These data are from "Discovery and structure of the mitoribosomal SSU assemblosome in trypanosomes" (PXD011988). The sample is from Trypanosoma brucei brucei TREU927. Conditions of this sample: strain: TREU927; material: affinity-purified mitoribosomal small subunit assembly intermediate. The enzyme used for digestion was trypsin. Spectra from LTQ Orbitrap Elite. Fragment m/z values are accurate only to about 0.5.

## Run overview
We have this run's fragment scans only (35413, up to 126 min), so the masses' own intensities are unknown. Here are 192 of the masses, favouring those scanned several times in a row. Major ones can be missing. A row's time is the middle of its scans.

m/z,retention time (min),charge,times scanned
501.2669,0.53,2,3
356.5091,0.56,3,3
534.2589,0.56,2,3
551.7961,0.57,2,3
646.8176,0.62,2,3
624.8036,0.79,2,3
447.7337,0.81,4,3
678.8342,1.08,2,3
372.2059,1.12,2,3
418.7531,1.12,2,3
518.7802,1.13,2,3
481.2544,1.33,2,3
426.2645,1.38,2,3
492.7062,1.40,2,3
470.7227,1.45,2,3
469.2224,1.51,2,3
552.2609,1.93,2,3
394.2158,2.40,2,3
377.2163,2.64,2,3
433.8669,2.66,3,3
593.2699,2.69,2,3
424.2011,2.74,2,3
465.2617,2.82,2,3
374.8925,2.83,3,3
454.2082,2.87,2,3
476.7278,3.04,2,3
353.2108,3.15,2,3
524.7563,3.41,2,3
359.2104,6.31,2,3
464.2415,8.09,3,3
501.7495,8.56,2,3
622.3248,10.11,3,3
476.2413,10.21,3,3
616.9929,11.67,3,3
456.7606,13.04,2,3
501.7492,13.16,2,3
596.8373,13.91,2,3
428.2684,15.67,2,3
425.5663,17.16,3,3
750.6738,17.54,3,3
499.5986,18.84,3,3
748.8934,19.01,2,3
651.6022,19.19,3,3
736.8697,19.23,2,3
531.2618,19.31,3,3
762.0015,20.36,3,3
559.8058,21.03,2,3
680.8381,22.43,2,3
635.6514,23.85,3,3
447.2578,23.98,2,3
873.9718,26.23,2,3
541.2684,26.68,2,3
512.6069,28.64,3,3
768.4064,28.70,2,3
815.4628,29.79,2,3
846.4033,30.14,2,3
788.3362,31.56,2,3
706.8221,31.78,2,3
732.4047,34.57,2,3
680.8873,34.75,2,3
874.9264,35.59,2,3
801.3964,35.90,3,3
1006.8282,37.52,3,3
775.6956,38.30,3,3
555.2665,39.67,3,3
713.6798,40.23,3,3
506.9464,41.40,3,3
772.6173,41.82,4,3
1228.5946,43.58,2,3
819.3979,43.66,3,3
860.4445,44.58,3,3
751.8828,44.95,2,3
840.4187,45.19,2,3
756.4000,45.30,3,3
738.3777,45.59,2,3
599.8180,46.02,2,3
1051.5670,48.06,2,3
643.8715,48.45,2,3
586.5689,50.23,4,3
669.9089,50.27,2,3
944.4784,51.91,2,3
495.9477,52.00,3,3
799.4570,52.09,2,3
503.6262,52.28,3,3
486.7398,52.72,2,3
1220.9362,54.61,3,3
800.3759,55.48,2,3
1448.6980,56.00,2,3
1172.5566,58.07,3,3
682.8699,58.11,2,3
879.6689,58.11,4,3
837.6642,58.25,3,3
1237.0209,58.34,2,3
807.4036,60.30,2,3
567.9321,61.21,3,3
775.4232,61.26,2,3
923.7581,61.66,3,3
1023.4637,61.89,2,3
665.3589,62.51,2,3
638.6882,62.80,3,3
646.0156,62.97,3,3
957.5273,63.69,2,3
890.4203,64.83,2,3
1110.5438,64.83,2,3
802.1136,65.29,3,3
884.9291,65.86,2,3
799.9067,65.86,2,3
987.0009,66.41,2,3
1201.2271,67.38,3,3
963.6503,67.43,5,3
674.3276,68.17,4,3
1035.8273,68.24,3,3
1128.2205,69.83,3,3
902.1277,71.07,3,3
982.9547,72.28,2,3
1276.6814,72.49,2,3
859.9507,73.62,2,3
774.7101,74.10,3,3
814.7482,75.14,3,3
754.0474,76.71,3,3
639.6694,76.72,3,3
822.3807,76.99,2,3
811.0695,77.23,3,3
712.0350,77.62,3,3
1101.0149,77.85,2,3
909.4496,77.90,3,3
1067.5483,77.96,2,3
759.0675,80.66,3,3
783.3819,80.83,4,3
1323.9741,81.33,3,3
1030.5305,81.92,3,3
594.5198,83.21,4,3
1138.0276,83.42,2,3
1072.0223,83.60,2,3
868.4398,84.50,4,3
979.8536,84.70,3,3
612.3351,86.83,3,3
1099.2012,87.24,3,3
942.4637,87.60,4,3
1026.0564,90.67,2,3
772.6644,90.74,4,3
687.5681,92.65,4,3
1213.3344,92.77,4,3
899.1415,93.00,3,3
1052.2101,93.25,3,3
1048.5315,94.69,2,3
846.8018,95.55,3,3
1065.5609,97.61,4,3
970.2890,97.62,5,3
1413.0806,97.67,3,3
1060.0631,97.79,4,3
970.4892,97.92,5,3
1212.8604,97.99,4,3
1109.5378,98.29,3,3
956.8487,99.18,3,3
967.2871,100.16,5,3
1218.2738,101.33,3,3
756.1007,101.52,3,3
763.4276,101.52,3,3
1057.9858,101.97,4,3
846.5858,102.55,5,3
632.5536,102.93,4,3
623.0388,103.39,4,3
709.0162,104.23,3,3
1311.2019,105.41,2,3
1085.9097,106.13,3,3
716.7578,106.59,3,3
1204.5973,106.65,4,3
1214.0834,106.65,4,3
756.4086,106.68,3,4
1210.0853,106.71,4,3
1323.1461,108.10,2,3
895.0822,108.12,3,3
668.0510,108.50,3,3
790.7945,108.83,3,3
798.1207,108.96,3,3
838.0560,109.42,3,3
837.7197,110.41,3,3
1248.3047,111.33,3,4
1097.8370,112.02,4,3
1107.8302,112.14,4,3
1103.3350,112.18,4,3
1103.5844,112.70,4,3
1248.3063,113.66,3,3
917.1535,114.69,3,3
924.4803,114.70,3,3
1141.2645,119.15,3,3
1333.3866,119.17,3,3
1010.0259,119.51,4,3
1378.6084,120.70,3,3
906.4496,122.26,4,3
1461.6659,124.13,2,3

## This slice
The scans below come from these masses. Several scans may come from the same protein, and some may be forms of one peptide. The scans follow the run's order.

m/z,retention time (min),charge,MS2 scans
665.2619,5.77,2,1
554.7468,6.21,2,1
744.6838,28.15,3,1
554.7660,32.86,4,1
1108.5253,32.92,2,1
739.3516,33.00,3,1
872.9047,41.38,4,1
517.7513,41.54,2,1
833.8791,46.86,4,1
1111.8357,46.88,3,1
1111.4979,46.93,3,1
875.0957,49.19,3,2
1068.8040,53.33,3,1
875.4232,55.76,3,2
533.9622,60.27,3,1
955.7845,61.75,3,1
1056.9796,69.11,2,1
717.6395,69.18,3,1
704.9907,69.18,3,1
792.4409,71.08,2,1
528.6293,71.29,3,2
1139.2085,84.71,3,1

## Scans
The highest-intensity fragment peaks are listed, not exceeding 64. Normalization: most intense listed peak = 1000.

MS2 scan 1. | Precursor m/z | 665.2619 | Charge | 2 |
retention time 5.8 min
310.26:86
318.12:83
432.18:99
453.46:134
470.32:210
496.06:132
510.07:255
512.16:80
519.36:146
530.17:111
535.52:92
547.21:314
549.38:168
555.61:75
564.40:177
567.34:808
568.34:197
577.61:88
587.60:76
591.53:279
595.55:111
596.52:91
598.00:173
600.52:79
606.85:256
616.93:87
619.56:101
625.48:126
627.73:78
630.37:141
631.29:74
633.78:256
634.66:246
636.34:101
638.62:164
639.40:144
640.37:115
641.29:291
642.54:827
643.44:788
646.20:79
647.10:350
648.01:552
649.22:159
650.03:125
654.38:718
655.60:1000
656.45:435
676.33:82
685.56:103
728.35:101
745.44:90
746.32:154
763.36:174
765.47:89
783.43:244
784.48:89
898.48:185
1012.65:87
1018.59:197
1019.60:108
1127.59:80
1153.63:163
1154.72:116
Candidate: SDDNDESPHTNV, 0.99
Protein: Uncharacterized protein (Tb05.45E22.350, Q57Z41)
Explained peaks:
- b3, 318.12
- b4, 432.18
- y4, 470.32
- b5-NH3, 530.17
- b5, 547.21
- y5-H2O, 549.38
- y10²⁺, 564.40
- y5, 567.34
- y5 M+1, 568.34
- y6-H2O, 636.34
- y6, 654.38
- b6, 676.33
- b7-NH3, 746.32
- b7, 763.36
- y7, 783.43
- y7 M+1, 784.48
- y8, 898.48
- y10, 1127.59

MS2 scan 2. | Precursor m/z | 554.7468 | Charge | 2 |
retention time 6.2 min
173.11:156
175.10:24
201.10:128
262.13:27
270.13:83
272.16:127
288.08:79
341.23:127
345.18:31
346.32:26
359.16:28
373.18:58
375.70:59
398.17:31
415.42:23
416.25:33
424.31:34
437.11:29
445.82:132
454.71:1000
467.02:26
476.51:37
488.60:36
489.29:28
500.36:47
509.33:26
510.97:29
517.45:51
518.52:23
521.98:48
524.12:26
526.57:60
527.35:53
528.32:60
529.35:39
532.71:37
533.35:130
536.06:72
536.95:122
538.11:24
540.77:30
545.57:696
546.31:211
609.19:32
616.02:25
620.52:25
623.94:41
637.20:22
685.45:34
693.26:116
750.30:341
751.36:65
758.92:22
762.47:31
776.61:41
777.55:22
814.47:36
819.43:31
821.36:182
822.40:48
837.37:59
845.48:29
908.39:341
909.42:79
Candidate: SLSAGC(cam)C(cam)TPR, 0.99
Protein: Uncharacterized protein (Tb05.45E22.350, Q57Z41)
Explained peaks:
- a2, 173.11
- y1, 175.10
- b2, 201.10
- b3-H2O, 270.13
- y2, 272.16
- b3, 288.08
- b4-H2O, 341.23
- b4, 359.16
- y3, 373.18
- b5-H2O, 398.17
- b5, 416.25
- y8-H2O²⁺, 445.82
- y8²⁺, 454.71
- y4, 533.35
- precursor-H2O²⁺, 545.57
- y5, 693.26
- y6, 750.30
- y6 M+1, 751.36
- y7, 821.36
- y7 M+1, 822.40
- b8, 837.37
- y8, 908.39
- y8 M+1, 909.42

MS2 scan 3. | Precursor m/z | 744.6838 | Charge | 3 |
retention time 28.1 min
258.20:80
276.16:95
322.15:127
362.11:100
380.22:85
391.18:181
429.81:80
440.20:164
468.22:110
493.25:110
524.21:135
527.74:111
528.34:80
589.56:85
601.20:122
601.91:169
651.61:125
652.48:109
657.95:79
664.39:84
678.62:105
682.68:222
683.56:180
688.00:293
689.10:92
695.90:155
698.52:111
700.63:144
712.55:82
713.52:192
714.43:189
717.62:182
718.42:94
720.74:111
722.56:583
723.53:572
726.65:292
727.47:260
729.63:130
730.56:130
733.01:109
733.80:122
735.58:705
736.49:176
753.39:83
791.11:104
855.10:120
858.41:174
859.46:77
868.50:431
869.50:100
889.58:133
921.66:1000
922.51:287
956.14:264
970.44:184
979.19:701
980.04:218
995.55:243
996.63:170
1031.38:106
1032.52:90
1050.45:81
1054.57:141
Candidate: FKDPVRDPVFYDTQSDM(ox)R, 0.99
Protein: Uncharacterized protein (Tb05.45E22.350, Q57Z41)
Explained peaks:
- b2-H2O, 258.20
- b2, 276.16
- y2, 322.15
- b3, 391.18
- b7²⁺, 429.81
- y4, 524.21
- b9²⁺ or b13³⁺, 527.74
- y11²⁺, 688.00
- y6, 753.39
- b13²⁺, 791.11
- b14²⁺, 855.10
- b7, 858.41
- b7 M+1, 859.46
- y7, 868.50
- y7 M+1, 869.50
- y15²⁺, 921.66
- b16²⁺, 956.14
- y16²⁺, 979.19
- y8, 1031.38
- b9, 1054.57

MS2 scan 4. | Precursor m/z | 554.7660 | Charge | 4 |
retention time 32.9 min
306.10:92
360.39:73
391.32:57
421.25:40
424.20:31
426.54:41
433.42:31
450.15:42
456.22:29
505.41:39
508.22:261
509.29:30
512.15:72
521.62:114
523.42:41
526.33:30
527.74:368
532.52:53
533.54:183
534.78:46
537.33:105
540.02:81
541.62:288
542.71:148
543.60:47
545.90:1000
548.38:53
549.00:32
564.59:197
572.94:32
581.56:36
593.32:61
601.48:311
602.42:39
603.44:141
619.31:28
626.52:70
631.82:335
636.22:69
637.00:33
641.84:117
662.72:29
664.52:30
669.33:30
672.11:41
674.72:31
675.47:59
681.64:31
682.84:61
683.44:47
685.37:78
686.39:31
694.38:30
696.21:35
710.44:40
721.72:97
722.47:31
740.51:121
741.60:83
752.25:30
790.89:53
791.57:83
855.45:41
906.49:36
Candidate: FKDPVRDPVFYDTQSDMR, 0.99
Protein: Uncharacterized protein (Tb05.45E22.350, Q57Z41)
Explained peaks:
- y2, 306.10
- y3, 421.25
- y4, 508.22
- y4 M+1, 509.29
- b9²⁺ or b13³⁺, 527.74
- b10²⁺, 601.48
- y5, 636.22
- b12²⁺, 740.51

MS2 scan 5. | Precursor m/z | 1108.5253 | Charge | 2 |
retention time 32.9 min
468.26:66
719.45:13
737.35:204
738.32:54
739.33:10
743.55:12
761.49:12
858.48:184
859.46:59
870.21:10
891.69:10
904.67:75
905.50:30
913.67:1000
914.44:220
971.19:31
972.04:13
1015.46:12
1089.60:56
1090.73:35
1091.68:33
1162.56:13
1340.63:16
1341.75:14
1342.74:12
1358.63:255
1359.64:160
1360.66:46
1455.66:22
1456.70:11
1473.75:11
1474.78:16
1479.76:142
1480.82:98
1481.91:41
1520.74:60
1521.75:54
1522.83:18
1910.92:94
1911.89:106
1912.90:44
Compared with scan 3, this peptide measures about 15.99 Da lighter. Shared peaks include scan 3's b7. Moved by the same mass, divided by the ion's charge: scan 3's y6 to 737.35, y8 to 1015.46, y15²⁺ to 913.67, y16²⁺ to 971.19.
Candidate: FKDPVRDPVFYDTQSDMR, 0.90
Protein: Uncharacterized protein (Tb05.45E22.350, Q57Z41)
Explained peaks:
- y6, 737.35
- y6 M+1, 738.32
- b7, 858.48
- b7 M+1, 859.46
- y15-H2O²⁺, 904.67
- y15²⁺, 913.67
- y16²⁺, 971.19
- y8, 1015.46
- y11-H2O, 1340.63
- y11-H2O M+1, 1341.75
- y11, 1358.63
- y11 M+1, 1359.64
- y12-H2O, 1455.66
- b12, 1479.76
- b12 M+1, 1480.82
- b16, 1910.92
- b16 M+1, 1911.89

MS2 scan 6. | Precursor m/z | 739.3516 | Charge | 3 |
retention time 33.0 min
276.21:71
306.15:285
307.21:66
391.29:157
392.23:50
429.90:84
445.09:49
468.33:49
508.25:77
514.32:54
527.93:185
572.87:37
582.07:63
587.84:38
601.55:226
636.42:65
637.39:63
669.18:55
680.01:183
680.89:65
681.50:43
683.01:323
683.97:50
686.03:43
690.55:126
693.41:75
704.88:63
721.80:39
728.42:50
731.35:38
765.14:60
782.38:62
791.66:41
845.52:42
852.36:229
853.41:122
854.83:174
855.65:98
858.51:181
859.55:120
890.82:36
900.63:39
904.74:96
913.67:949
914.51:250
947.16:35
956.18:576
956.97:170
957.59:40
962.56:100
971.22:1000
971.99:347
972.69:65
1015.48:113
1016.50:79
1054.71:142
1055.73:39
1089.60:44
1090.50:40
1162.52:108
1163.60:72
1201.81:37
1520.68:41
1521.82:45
Same neutral mass as scan 4, in a different charge state and at about the same time. Recurring here: scan 4's b10²⁺, y2, y4 and y5.
Candidate: FKDPVRDPVFYDTQSDMR, 0.99
Protein: Uncharacterized protein (Tb05.45E22.350, Q57Z41)
Explained peaks:
- b2, 276.21
- y2, 306.15
- b3, 391.29
- b3 M+1, 392.23
- b7²⁺, 429.90
- y4, 508.25
- b9²⁺ or b13³⁺, 527.93
- y9-H2O²⁺, 572.87
- y9²⁺, 582.07
- b10²⁺, 601.55
- y5, 636.42
- y11²⁺, 680.01
- b11²⁺, 683.01
- y17³⁺, 690.55
- y12-H2O²⁺, 728.42
- y7, 852.36
- y7 M+1, 853.41
- b14²⁺, 854.83
- b7, 858.51
- b7 M+1, 859.55
- y15-H2O²⁺, 904.74
- y15²⁺, 913.67
- b16-H2O²⁺, 947.16
- b16²⁺, 956.18
- y16²⁺, 971.22
- y8, 1015.48
- y8 M+1, 1016.50
- b9, 1054.71
- b9 M+1, 1055.73
- y9, 1162.52
- y9 M+1, 1163.60
- b10, 1201.81

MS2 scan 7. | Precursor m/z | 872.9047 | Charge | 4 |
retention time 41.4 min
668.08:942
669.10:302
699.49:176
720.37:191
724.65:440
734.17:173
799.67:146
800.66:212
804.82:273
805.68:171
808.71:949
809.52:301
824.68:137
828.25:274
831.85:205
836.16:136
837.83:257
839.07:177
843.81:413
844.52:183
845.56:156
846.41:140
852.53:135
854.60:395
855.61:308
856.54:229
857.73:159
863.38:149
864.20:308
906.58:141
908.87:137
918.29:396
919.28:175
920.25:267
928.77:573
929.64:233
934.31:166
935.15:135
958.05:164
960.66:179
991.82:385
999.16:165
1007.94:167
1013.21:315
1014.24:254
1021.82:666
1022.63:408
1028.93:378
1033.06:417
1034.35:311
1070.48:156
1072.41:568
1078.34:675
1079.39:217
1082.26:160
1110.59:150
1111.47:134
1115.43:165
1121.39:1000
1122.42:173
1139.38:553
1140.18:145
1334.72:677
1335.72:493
Candidate: KFLQTAGVDDHGGVNDGSGWLPSDEWEQC(cam)KR, 0.99
Protein: Uncharacterized protein (Tb05.45E22.350, Q57Z41)
Explained peaks:
- y5, 720.37
- y22³⁺, 843.81
- y6, 906.58
- y15²⁺, 918.29
- b19²⁺, 928.77
- y25³⁺, 934.31
- b9, 960.66
- y27³⁺, 991.82
- b20²⁺, 1021.82
- y28³⁺, 1034.35
- b21²⁺, 1078.34
- y18²⁺, 1082.26
- y19²⁺, 1110.59
- y20²⁺, 1139.38
- y10, 1334.72
- y10 M+1, 1335.72

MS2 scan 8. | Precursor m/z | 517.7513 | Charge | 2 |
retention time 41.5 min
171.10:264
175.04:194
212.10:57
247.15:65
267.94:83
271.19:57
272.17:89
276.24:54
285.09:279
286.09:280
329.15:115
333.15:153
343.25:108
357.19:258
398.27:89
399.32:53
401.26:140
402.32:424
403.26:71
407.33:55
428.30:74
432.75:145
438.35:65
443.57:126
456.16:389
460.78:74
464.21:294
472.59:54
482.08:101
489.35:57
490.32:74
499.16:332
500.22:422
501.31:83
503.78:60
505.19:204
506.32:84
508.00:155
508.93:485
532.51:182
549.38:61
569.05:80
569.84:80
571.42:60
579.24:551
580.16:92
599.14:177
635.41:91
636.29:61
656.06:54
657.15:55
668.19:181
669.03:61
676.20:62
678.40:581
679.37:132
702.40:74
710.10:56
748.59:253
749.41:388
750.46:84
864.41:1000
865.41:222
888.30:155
Candidate: GLDAVDMWK, 0.99
Protein: Uncharacterized protein (Tb05.45E22.350, Q57Z41)
Explained peaks:
- b2, 171.10
- b3, 286.09
- a4, 329.15
- y2, 333.15
- b4, 357.19
- a5, 428.30
- y7²⁺, 432.75
- b5-H2O, 438.35
- b5, 456.16
- y3, 464.21
- y8²⁺, 489.35
- precursor-H2O²⁺, 508.93
- y4, 579.24
- y4 M+1, 580.16
- y5, 678.40
- y5 M+1, 679.37
- b7, 702.40
- y6, 749.41
- y6 M+1, 750.46
- y7, 864.41
- y7 M+1, 865.41
- b8, 888.30

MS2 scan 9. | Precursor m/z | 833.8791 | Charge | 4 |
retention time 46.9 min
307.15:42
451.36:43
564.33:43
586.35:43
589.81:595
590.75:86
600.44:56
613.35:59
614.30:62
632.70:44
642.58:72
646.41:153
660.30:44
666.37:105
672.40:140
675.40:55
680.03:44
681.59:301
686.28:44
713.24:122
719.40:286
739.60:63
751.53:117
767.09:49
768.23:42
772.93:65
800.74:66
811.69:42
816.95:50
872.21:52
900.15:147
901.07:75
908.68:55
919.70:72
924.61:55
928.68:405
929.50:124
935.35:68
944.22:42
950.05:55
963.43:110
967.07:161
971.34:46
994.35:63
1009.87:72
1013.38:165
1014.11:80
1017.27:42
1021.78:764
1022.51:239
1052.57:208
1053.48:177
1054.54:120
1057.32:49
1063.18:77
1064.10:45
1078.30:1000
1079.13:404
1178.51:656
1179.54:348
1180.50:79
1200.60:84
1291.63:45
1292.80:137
Against scan 7, this peptide measures about 156.10 Da lighter. Recurring here: that scan's b19²⁺, b20²⁺ and b21²⁺. Shifted by that mass: that scan's y5 to 564.33 (y4 here), y10 to 1178.51 (y9 here).
Candidate: KFLQTAGVDDHGGVNDGSGWLPSDEWEQC(cam)K, 0.90
Protein: Uncharacterized protein (Tb05.45E22.350, Q57Z41)
Explained peaks:
- y2, 307.15
- y4, 564.33
- y9²⁺, 589.81
- y10²⁺, 646.41
- b6-NH3, 672.40
- b20³⁺, 681.59
- b14²⁺ or b21-H2O³⁺, 713.24
- b21³⁺, 719.40
- b22³⁺, 751.53
- b18²⁺, 900.15
- b19²⁺, 928.68
- b27³⁺, 967.07
- y7, 994.35
- b20²⁺, 1021.78
- b21²⁺, 1078.30
- y9, 1178.51
- y9 M+1, 1179.54
- y10, 1291.63

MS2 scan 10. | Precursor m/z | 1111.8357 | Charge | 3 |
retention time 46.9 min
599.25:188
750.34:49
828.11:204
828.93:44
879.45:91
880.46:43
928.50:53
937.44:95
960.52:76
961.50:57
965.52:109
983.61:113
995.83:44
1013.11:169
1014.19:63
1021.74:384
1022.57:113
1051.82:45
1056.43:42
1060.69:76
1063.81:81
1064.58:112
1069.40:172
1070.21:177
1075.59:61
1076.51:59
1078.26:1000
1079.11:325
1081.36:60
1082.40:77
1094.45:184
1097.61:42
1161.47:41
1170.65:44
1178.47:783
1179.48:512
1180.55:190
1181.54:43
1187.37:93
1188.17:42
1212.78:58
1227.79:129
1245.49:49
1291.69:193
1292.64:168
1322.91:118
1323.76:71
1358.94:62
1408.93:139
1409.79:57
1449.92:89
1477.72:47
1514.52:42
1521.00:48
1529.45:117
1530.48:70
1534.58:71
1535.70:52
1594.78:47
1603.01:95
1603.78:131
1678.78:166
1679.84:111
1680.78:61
Relative to scan 9, this peptide measures about 1.00 Da heavier. The peaks in common include that scan's b20²⁺, b21²⁺, y9 and y10.
Candidate: KFLQTAGVDDHGGVN(deam)DGSGWLPSDEWEQC(cam)K, 0.60; alternatively KFLQTAGVDDHGGVNDGSGWLPSDEWEQC(cam)K at M+1, 0.25
Protein: Uncharacterized protein (Tb05.45E22.350, Q57Z41)
Explained peaks, taking the likeliest candidate:
- y5, 750.34
- y6, 879.45
- y6 M+1, 880.46
- b9, 960.52
- b9 M+1, 961.50
- b20-H2O²⁺, 1013.11
- b20²⁺, 1021.74
- y8-NH3, 1064.58
- y29³⁺ or b21-H2O²⁺, 1069.40
- b10, 1075.59
- b21²⁺, 1078.26
- y8, 1081.36
- b23²⁺, 1170.65
- y9, 1178.47
- y9 M+1, 1179.48
- y21²⁺, 1187.37
- b11, 1212.78
- y10, 1291.69
- y24²⁺, 1322.91
- y25²⁺, 1358.94
- y11, 1477.72
- b28²⁺, 1514.52
- y12, 1534.58
- y12 M+1, 1535.70
- y29²⁺, 1603.01
- y14, 1678.78
- y14 M+1, 1679.84

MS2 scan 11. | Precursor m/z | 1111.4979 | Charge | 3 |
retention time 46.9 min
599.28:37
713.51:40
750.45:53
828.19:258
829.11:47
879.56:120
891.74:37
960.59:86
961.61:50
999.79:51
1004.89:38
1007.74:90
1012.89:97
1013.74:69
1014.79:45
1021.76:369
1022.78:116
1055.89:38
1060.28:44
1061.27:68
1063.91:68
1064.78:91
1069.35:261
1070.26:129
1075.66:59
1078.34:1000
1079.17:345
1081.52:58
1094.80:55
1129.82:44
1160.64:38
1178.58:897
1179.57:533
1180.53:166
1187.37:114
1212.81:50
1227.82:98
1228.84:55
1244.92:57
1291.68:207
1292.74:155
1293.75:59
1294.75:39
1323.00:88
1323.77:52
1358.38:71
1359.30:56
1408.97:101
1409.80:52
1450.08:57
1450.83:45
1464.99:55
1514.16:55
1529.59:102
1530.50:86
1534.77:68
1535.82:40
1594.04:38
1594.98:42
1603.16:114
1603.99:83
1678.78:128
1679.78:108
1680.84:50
The same neutral mass as scan 9, in a different charge state and at about the same time. Shared peaks include that scan's b20²⁺, b21²⁺, y9 and y10.
Candidate: KFLQTAGVDDHGGVNDGSGWLPSDEWEQC(cam)K, 0.99
Protein: Uncharacterized protein (Tb05.45E22.350, Q57Z41)
Explained peaks:
- y5, 750.45
- b16²⁺, 828.19
- y6, 879.56
- b9, 960.59
- b9 M+1, 961.61
- b20-H2O²⁺ or b20-NH3²⁺, 1012.89
- b20²⁺, 1021.76
- y19²⁺, 1061.27
- b10, 1075.66
- b21²⁺, 1078.34
- y8, 1081.52
- y20²⁺, 1129.82
- y9-H2O, 1160.64
- y9, 1178.58
- y9 M+1, 1179.57
- y21²⁺, 1187.37
- b11, 1212.81
- b24²⁺, 1227.82
- y10, 1291.68
- y10 M+1, 1292.74
- y24²⁺, 1323.00
- y25²⁺, 1358.38
- y26²⁺, 1408.97
- y28²⁺, 1529.59
- y12, 1534.77
- y12 M+1, 1535.82
- y29²⁺, 1603.16
- y14, 1678.78
- y14 M+1, 1679.78

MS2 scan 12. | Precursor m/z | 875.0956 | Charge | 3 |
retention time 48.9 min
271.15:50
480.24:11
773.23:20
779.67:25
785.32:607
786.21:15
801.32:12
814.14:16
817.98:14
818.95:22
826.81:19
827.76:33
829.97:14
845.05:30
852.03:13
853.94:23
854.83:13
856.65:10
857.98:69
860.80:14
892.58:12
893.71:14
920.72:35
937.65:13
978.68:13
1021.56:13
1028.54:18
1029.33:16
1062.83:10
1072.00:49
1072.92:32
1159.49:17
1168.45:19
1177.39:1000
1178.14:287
Candidate: NGVPLSTDGEPVSSYLDGLNQPHAR, 0.90
Protein: Uncharacterized protein (Tb05.45E22.350, Q57Z41)
Explained peaks:
- b3, 271.15
- y22³⁺, 785.32
- y15²⁺, 827.76
- y17²⁺, 920.72
- y20²⁺, 1072.00
- y22²⁺, 1177.39

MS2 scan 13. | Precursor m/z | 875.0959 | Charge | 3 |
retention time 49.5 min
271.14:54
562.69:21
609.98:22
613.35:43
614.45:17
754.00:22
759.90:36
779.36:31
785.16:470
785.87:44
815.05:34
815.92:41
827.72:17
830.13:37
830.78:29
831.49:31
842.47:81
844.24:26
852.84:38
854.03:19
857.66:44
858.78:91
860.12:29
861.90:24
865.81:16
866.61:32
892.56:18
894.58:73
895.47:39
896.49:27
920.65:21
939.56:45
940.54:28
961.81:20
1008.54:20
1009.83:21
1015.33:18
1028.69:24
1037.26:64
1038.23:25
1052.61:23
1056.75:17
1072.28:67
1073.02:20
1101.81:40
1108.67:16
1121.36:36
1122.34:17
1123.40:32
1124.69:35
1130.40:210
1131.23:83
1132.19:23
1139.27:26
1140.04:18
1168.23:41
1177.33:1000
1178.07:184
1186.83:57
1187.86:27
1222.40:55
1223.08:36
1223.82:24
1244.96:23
The same precursor as scan 12. Shared peaks include that scan's b3, y17²⁺, y22²⁺ and y22³⁺.
Candidate: NGVPLSTDGEPVSSYLDGLNQPHAR, 0.90
Protein: Uncharacterized protein (Tb05.45E22.350, Q57Z41)
Explained peaks:
- b3, 271.14
- y22³⁺, 785.16
- b17²⁺, 866.61
- y17²⁺, 920.65
- y19²⁺, 1028.69
- y22²⁺, 1177.33

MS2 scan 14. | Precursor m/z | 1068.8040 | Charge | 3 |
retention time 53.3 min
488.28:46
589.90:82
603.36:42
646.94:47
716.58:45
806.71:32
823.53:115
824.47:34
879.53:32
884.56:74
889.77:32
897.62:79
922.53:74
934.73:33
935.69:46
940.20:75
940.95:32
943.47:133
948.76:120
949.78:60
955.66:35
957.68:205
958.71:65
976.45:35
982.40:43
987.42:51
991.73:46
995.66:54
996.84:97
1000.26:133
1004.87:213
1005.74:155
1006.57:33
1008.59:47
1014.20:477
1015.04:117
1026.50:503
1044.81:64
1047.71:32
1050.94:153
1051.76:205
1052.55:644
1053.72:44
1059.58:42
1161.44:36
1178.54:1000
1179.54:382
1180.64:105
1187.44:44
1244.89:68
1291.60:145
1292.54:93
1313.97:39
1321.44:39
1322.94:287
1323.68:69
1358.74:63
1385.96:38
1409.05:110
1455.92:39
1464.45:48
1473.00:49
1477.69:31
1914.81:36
Compared with scan 11, this peptide measures about 128.08 Da lighter. Shared peaks include scan 11's y6, y9, y10, y24²⁺ and y26²⁺. Moved by the same mass, divided by the ion's charge: scan 11's b20²⁺ to 957.68 (b19²⁺ here), b21²⁺ to 1014.20 (b20²⁺ here).
Candidate: FLQTAGVDDHGGVNDGSGWLPSDEWEQC(cam)K, 0.90
Protein: Uncharacterized protein (Tb05.45E22.350, Q57Z41)
Explained peaks:
- y9²⁺, 589.90
- y6, 879.53
- y15²⁺, 897.62
- b19²⁺, 957.68
- b20-H2O²⁺, 1004.87
- b20²⁺, 1014.20
- y9-NH3, 1161.44
- y9, 1178.54
- y9 M+1, 1179.54
- y10, 1291.60
- y10 M+1, 1292.54
- y24²⁺, 1322.94
- y26²⁺, 1409.05
- y11, 1477.69

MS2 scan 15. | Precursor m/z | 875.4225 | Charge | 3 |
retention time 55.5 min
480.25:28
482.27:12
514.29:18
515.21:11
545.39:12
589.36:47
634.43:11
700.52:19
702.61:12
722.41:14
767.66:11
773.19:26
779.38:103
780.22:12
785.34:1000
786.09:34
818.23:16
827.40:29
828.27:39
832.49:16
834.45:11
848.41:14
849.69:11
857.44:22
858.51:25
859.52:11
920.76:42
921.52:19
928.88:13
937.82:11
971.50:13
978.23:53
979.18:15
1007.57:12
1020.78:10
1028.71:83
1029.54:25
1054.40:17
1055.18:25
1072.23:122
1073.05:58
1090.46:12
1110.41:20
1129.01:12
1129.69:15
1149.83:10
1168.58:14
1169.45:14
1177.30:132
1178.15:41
Compared with scan 13, this peptide measures about 0.98 Da heavier. The peaks in common include scan 13's y17²⁺, y19²⁺ and y22²⁺.
Candidate: N(deam)GVPLSTDGEPVSSYLDGLNQPHAR, 0.75
Protein: Uncharacterized protein (Tb05.45E22.350, Q57Z41), if the peptide is right
Explained peaks:
- y4, 480.25
- y14²⁺ or y22-H2O³⁺, 779.38
- b8, 785.34
- y15²⁺, 827.40
- y17²⁺, 920.76
- y18²⁺, 978.23
- y19²⁺, 1028.71
- y20²⁺, 1072.23
- y22²⁺, 1177.30

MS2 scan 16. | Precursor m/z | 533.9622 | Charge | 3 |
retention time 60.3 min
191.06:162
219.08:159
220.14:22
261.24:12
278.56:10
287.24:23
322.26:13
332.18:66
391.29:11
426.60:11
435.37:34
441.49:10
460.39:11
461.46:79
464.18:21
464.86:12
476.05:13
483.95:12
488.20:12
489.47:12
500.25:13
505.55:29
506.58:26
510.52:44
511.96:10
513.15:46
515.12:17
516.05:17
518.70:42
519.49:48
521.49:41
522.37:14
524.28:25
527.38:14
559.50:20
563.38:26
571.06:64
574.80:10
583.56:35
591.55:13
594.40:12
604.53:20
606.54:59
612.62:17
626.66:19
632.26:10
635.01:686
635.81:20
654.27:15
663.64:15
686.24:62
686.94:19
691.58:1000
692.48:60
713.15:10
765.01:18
Candidate: AFLGAVLHDLQLM(ox)R, 0.99
Protein: Uncharacterized protein (Tb05.45E22.350, Q57Z41)
Explained peaks:
- a2, 191.06
- b2, 219.08
- b3, 332.18
- y3, 435.37
- b10²⁺, 519.49
- y8²⁺, 521.49
- b6, 559.50
- y4, 563.38
- y9²⁺, 571.06
- b11²⁺, 583.56
- y10²⁺, 606.54
- y11²⁺, 635.01
- y12²⁺, 691.58

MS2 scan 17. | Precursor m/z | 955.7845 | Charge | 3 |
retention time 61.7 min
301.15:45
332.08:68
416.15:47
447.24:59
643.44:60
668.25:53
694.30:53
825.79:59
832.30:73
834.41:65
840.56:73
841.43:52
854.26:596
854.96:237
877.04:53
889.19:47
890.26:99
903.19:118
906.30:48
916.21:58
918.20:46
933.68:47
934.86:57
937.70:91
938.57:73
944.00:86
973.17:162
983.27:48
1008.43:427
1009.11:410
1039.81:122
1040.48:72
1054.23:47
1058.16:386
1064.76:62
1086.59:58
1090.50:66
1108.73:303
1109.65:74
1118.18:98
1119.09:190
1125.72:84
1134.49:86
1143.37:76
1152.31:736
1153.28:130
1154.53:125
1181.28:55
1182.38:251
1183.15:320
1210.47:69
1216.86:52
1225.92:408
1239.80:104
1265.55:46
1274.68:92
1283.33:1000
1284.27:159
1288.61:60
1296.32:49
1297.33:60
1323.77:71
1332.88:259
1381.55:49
Candidate: NSVDFSTVANYFADSYGQKQPVN(deam)GQK, 0.85
Protein: Uncharacterized protein (Tb05.45E22.350, Q57Z41)
Explained peaks:
- b3, 301.15
- y3, 332.08
- b4, 416.15
- y4, 447.24
- y6, 643.44
- b8-H2O, 832.30
- y15²⁺, 834.41
- y16²⁺, 916.21
- y17²⁺, 973.17
- y18²⁺, 1008.43
- y19²⁺, 1058.16
- y20²⁺, 1108.73
- y21²⁺, 1152.31
- y22²⁺, 1225.92
- y23²⁺, 1283.33
- b24²⁺, 1296.32
- y24²⁺, 1332.88

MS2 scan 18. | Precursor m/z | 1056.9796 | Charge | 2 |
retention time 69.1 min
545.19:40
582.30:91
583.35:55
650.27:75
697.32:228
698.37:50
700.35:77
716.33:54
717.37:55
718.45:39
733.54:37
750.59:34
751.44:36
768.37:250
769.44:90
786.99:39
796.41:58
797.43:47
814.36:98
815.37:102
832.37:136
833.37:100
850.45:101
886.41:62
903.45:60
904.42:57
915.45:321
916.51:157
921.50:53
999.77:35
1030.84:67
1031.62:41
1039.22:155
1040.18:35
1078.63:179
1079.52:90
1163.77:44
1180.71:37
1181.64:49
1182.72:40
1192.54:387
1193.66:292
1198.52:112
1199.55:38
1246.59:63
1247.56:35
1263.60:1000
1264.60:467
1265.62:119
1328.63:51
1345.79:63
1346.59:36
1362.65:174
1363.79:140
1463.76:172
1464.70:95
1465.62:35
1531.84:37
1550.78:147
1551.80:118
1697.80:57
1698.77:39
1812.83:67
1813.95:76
Candidate: NSVDFSTVANYFADSYGQK, 0.99
Protein: Uncharacterized protein (Tb05.45E22.350, Q57Z41)
Explained peaks:
- b5-H2O, 545.19
- y5, 582.30
- b6, 650.27
- y6, 697.32
- y6 M+1, 698.37
- y7, 768.37
- y7 M+1, 769.44
- b8-H2O, 832.37
- b8, 850.45
- b9-H2O, 903.45
- y8, 915.45
- y8 M+1, 916.51
- b9, 921.50
- y9, 1078.63
- y9 M+1, 1079.52
- b11-NH3, 1181.64
- b11-NH3 M+1, 1182.72
- y10, 1192.54
- y10 M+1, 1193.66
- b11, 1198.52
- b11 M+1, 1199.55
- y11-NH3, 1246.59
- y11-NH3 M+1, 1247.56
- y11, 1263.60
- y11 M+1, 1264.60
- b12-NH3, 1328.63
- y12, 1362.65
- y12 M+1, 1363.79
- y13, 1463.76
- y13 M+1, 1464.70
- y14, 1550.78
- y14 M+1, 1551.80
- y15, 1697.80
- y15 M+1, 1698.77
- y16, 1812.83
- y16 M+1, 1813.95

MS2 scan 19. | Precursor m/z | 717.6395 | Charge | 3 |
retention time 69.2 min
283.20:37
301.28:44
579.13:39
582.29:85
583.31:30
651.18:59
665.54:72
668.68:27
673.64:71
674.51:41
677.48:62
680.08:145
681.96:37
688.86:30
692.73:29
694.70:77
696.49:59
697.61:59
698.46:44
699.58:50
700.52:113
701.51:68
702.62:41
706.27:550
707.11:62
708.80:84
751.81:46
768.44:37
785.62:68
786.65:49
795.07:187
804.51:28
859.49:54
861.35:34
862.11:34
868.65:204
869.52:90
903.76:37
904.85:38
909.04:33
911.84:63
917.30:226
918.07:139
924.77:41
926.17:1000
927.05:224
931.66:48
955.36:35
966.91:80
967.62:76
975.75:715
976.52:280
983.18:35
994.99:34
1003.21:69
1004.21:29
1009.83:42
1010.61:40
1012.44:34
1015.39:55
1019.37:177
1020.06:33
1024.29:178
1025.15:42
Candidate: none found

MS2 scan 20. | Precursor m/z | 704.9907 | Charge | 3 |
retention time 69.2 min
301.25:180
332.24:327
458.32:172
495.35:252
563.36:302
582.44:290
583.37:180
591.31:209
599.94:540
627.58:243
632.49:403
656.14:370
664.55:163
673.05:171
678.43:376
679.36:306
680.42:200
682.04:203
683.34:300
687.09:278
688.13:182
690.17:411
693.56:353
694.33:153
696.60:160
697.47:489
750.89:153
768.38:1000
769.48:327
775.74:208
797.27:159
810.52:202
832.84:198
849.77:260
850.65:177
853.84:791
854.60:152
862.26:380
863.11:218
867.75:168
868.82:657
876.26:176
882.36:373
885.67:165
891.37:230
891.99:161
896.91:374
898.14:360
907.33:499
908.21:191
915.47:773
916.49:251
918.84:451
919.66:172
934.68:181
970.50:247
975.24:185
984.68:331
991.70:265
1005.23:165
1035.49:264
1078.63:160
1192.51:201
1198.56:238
The same neutral mass as scan 18, in a different charge state and at about the same time. The peaks in common include scan 18's b11, y5, y6, y7, y8, y9 and y10.
Candidate: NSVDFSTVANYFADSYGQK, 0.99
Protein: Uncharacterized protein (Tb05.45E22.350, Q57Z41)
Explained peaks:
- b3, 301.25
- y3, 332.24
- y8²⁺, 458.32
- y4, 495.35
- b5, 563.36
- y5, 582.44
- b11²⁺, 599.94
- y11²⁺, 632.49
- b12-H2O²⁺, 664.55
- y12²⁺, 682.04
- y6, 697.47
- y7, 768.38
- y7 M+1, 769.48
- y15²⁺, 849.77
- b16²⁺, 891.37
- y16²⁺, 907.33
- y8, 915.47
- y8 M+1, 916.49
- b18-H2O²⁺, 975.24
- b10, 1035.49
- y9, 1078.63
- y10, 1192.51
- b11, 1198.56

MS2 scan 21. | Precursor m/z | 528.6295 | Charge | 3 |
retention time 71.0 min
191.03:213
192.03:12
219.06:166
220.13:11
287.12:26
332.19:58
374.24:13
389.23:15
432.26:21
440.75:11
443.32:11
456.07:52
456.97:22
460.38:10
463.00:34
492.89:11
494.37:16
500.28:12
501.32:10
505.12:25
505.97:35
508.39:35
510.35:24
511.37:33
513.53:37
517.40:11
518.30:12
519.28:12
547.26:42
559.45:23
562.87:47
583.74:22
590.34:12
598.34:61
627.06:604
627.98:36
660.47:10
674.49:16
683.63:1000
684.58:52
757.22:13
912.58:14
Against scan 16, the neutral mass is about 16.00 Da lighter. The peaks in common include that scan's b2, b3 and b6. Moved by the same mass, divided by the ion's charge: scan 16's y4 to 547.26, y8²⁺ to 513.53, y9²⁺ to 562.87, y10²⁺ to 598.34, y11²⁺ to 627.06.
Candidate: AFLGAVLHDLQLMR, 0.99
Protein: Uncharacterized protein (Tb05.45E22.350, Q57Z41)
Explained peaks:
- a2, 191.03
- b2, 219.06
- b3, 332.19
- a5, 432.26
- y12³⁺, 456.07
- b9²⁺, 463.00
- b10-H2O²⁺, 510.35
- y8²⁺, 513.53
- y4, 547.26
- b6, 559.45
- y9²⁺, 562.87
- y10²⁺, 598.34
- y11²⁺, 627.06
- y12²⁺, 683.63

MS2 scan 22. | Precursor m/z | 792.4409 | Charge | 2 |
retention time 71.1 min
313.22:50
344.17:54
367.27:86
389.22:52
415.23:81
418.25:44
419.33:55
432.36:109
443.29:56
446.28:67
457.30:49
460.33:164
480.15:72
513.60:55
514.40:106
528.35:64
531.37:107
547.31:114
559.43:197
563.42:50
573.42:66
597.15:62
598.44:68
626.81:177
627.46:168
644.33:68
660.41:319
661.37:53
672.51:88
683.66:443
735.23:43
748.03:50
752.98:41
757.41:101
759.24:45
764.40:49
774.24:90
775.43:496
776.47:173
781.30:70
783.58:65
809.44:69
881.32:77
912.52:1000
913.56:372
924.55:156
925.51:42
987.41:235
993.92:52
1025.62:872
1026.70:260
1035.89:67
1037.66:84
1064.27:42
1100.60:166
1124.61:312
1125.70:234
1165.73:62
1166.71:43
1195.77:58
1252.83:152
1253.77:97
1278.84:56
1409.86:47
Same neutral mass as scan 21, in a different charge state and at about the same time. Shared peaks include that scan's b6, y4, y10²⁺, y11²⁺ and y12²⁺.
Candidate: AFLGAVLHDLQLMR, 0.99
Protein: Uncharacterized protein (Tb05.45E22.350, Q57Z41)
Explained peaks:
- b4, 389.22
- y3, 419.33
- a5, 432.36
- b5-NH3, 443.29
- b5, 460.33
- a6, 531.37
- y4, 547.31
- b6, 559.43
- y10²⁺, 598.44
- y11²⁺, 626.81
- y5, 660.41
- y5 M+1, 661.37
- b7, 672.51
- y12²⁺, 683.66
- y6-H2O, 757.41
- y6, 775.43
- y6 M+1, 776.47
- precursor-H2O²⁺, 783.58
- b8, 809.44
- y7, 912.52
- y7 M+1, 913.56
- b9, 924.55
- b9 M+1, 925.51
- y8, 1025.62
- y8 M+1, 1026.70
- b10, 1037.66
- y9, 1124.61
- y9 M+1, 1125.70
- b11, 1165.73
- b11 M+1, 1166.71
- y10, 1195.77
- y11, 1252.83
- y11 M+1, 1253.77
- b12, 1278.84
- b13, 1409.86

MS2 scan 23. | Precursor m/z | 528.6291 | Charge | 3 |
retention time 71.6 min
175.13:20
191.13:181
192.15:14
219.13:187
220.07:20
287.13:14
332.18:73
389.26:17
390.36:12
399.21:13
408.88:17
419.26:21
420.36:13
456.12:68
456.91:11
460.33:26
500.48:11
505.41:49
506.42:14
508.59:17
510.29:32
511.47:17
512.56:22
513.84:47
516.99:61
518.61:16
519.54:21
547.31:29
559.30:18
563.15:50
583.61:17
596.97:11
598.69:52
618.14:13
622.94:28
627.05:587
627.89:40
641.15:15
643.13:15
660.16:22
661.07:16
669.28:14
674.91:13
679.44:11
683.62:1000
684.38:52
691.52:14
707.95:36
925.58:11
Same precursor as scan 21. Shared peaks include scan 21's b2, b3, y4, y11²⁺ and y12²⁺.
Candidate: AFLGAVLHDLQLMR, 0.99
Protein: Uncharacterized protein (Tb05.45E22.350, Q57Z41)
Explained peaks:
- y1, 175.13
- a2, 191.13
- b2, 219.13
- b3, 332.18
- y3, 419.26
- b5, 460.33
- b10-H2O²⁺, 510.29
- b10²⁺, 519.54
- y4, 547.31
- y11²⁺, 627.05
- y12²⁺, 683.62

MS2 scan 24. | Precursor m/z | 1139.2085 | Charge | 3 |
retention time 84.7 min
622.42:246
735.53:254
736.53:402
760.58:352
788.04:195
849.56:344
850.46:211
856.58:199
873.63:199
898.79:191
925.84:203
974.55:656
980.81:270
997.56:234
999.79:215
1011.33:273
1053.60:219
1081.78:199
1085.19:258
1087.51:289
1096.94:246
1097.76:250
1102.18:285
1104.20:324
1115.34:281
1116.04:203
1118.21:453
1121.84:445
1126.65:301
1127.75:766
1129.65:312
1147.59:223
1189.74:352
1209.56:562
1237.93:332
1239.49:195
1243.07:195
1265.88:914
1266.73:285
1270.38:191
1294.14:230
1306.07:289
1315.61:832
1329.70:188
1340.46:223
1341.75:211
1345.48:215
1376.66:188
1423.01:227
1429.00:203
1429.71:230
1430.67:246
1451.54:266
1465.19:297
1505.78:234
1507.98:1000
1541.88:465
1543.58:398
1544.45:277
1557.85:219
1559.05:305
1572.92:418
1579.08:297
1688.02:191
Candidate: DGSAANGDVVLC(cam)SGFGISNPATDTLTIDELVER + a sodium ion in place of a proton (+21.982 Da) (site open), 0.40
Protein: Uncharacterized protein (Tb05.45E22.350, Q57Z41), if the peptide is right
Explained peaks:
- y6, 760.58
- y7-NH3, 856.58
- y7, 873.63
- y16²⁺, 898.79
- y8, 974.55
- y9, 1087.51
- y22²⁺, 1209.56
- y23²⁺, 1265.88
- y24²⁺, 1315.61
- y28²⁺, 1507.98
- y29²⁺, 1543.58
- y30²⁺, 1579.08

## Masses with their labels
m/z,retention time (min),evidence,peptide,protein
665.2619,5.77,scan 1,SDDNDESPHTNV,Tb05.45E22.350
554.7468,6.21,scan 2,SLSAGC(cam)C(cam)TPR,Tb05.45E22.350
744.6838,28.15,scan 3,FKDPVRDPVFYDTQSDM(ox)R,Tb05.45E22.350
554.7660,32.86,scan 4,FKDPVRDPVFYDTQSDMR,Tb05.45E22.350
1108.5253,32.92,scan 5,FKDPVRDPVFYDTQSDMR,Tb05.45E22.350
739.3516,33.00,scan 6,FKDPVRDPVFYDTQSDMR,Tb05.45E22.350
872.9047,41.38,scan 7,KFLQTAGVDDHGGVNDGSGWLPSDEWEQC(cam)KR,Tb05.45E22.350
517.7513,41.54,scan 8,GLDAVDMWK,Tb05.45E22.350
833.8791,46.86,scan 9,KFLQTAGVDDHGGVNDGSGWLPSDEWEQC(cam)K,Tb05.45E22.350
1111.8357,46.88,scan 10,KFLQTAGVDDHGGVN(deam)DGSGWLPSDEWEQC(cam)K (uncertain),Tb05.45E22.350
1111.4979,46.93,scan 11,KFLQTAGVDDHGGVNDGSGWLPSDEWEQC(cam)K,Tb05.45E22.350
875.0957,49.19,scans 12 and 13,NGVPLSTDGEPVSSYLDGLNQPHAR,Tb05.45E22.350
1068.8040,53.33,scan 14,FLQTAGVDDHGGVNDGSGWLPSDEWEQC(cam)K,Tb05.45E22.350
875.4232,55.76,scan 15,N(deam)GVPLSTDGEPVSSYLDGLNQPHAR (uncertain),"Tb05.45E22.350, if the peptide is right"
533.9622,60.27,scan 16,AFLGAVLHDLQLM(ox)R,Tb05.45E22.350
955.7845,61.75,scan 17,NSVDFSTVANYFADSYGQKQPVN(deam)GQK,Tb05.45E22.350
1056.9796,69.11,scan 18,NSVDFSTVANYFADSYGQK,Tb05.45E22.350
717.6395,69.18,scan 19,unassigned,-
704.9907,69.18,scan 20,NSVDFSTVANYFADSYGQK,Tb05.45E22.350
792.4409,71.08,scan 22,AFLGAVLHDLQLMR,Tb05.45E22.350
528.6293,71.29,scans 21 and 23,AFLGAVLHDLQLMR,Tb05.45E22.350
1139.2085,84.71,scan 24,DGSAANGDVVLC(cam)SGFGISNPATDTLTIDELVER with a sodium ion in place of a proton (+21.982 Da); the site is not settled (only a guess),"Tb05.45E22.350, if the peptide is right"

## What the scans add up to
- Scans 1, 2, 3, 4, 5, 6, 7, 8, 9, 10, 11, 12, 13, 14, 16, 17, 18, 20, 21, 22 and 23: 11 peptides of Uncharacterized protein (Tb05.45E22.350, Q57Z41). These scans cover residues 254-263, 344-352, 360-390, 396-421, 427-469, 500-513 and 522-533 of its 533 residues. Scans 15 and 24 may belong here too.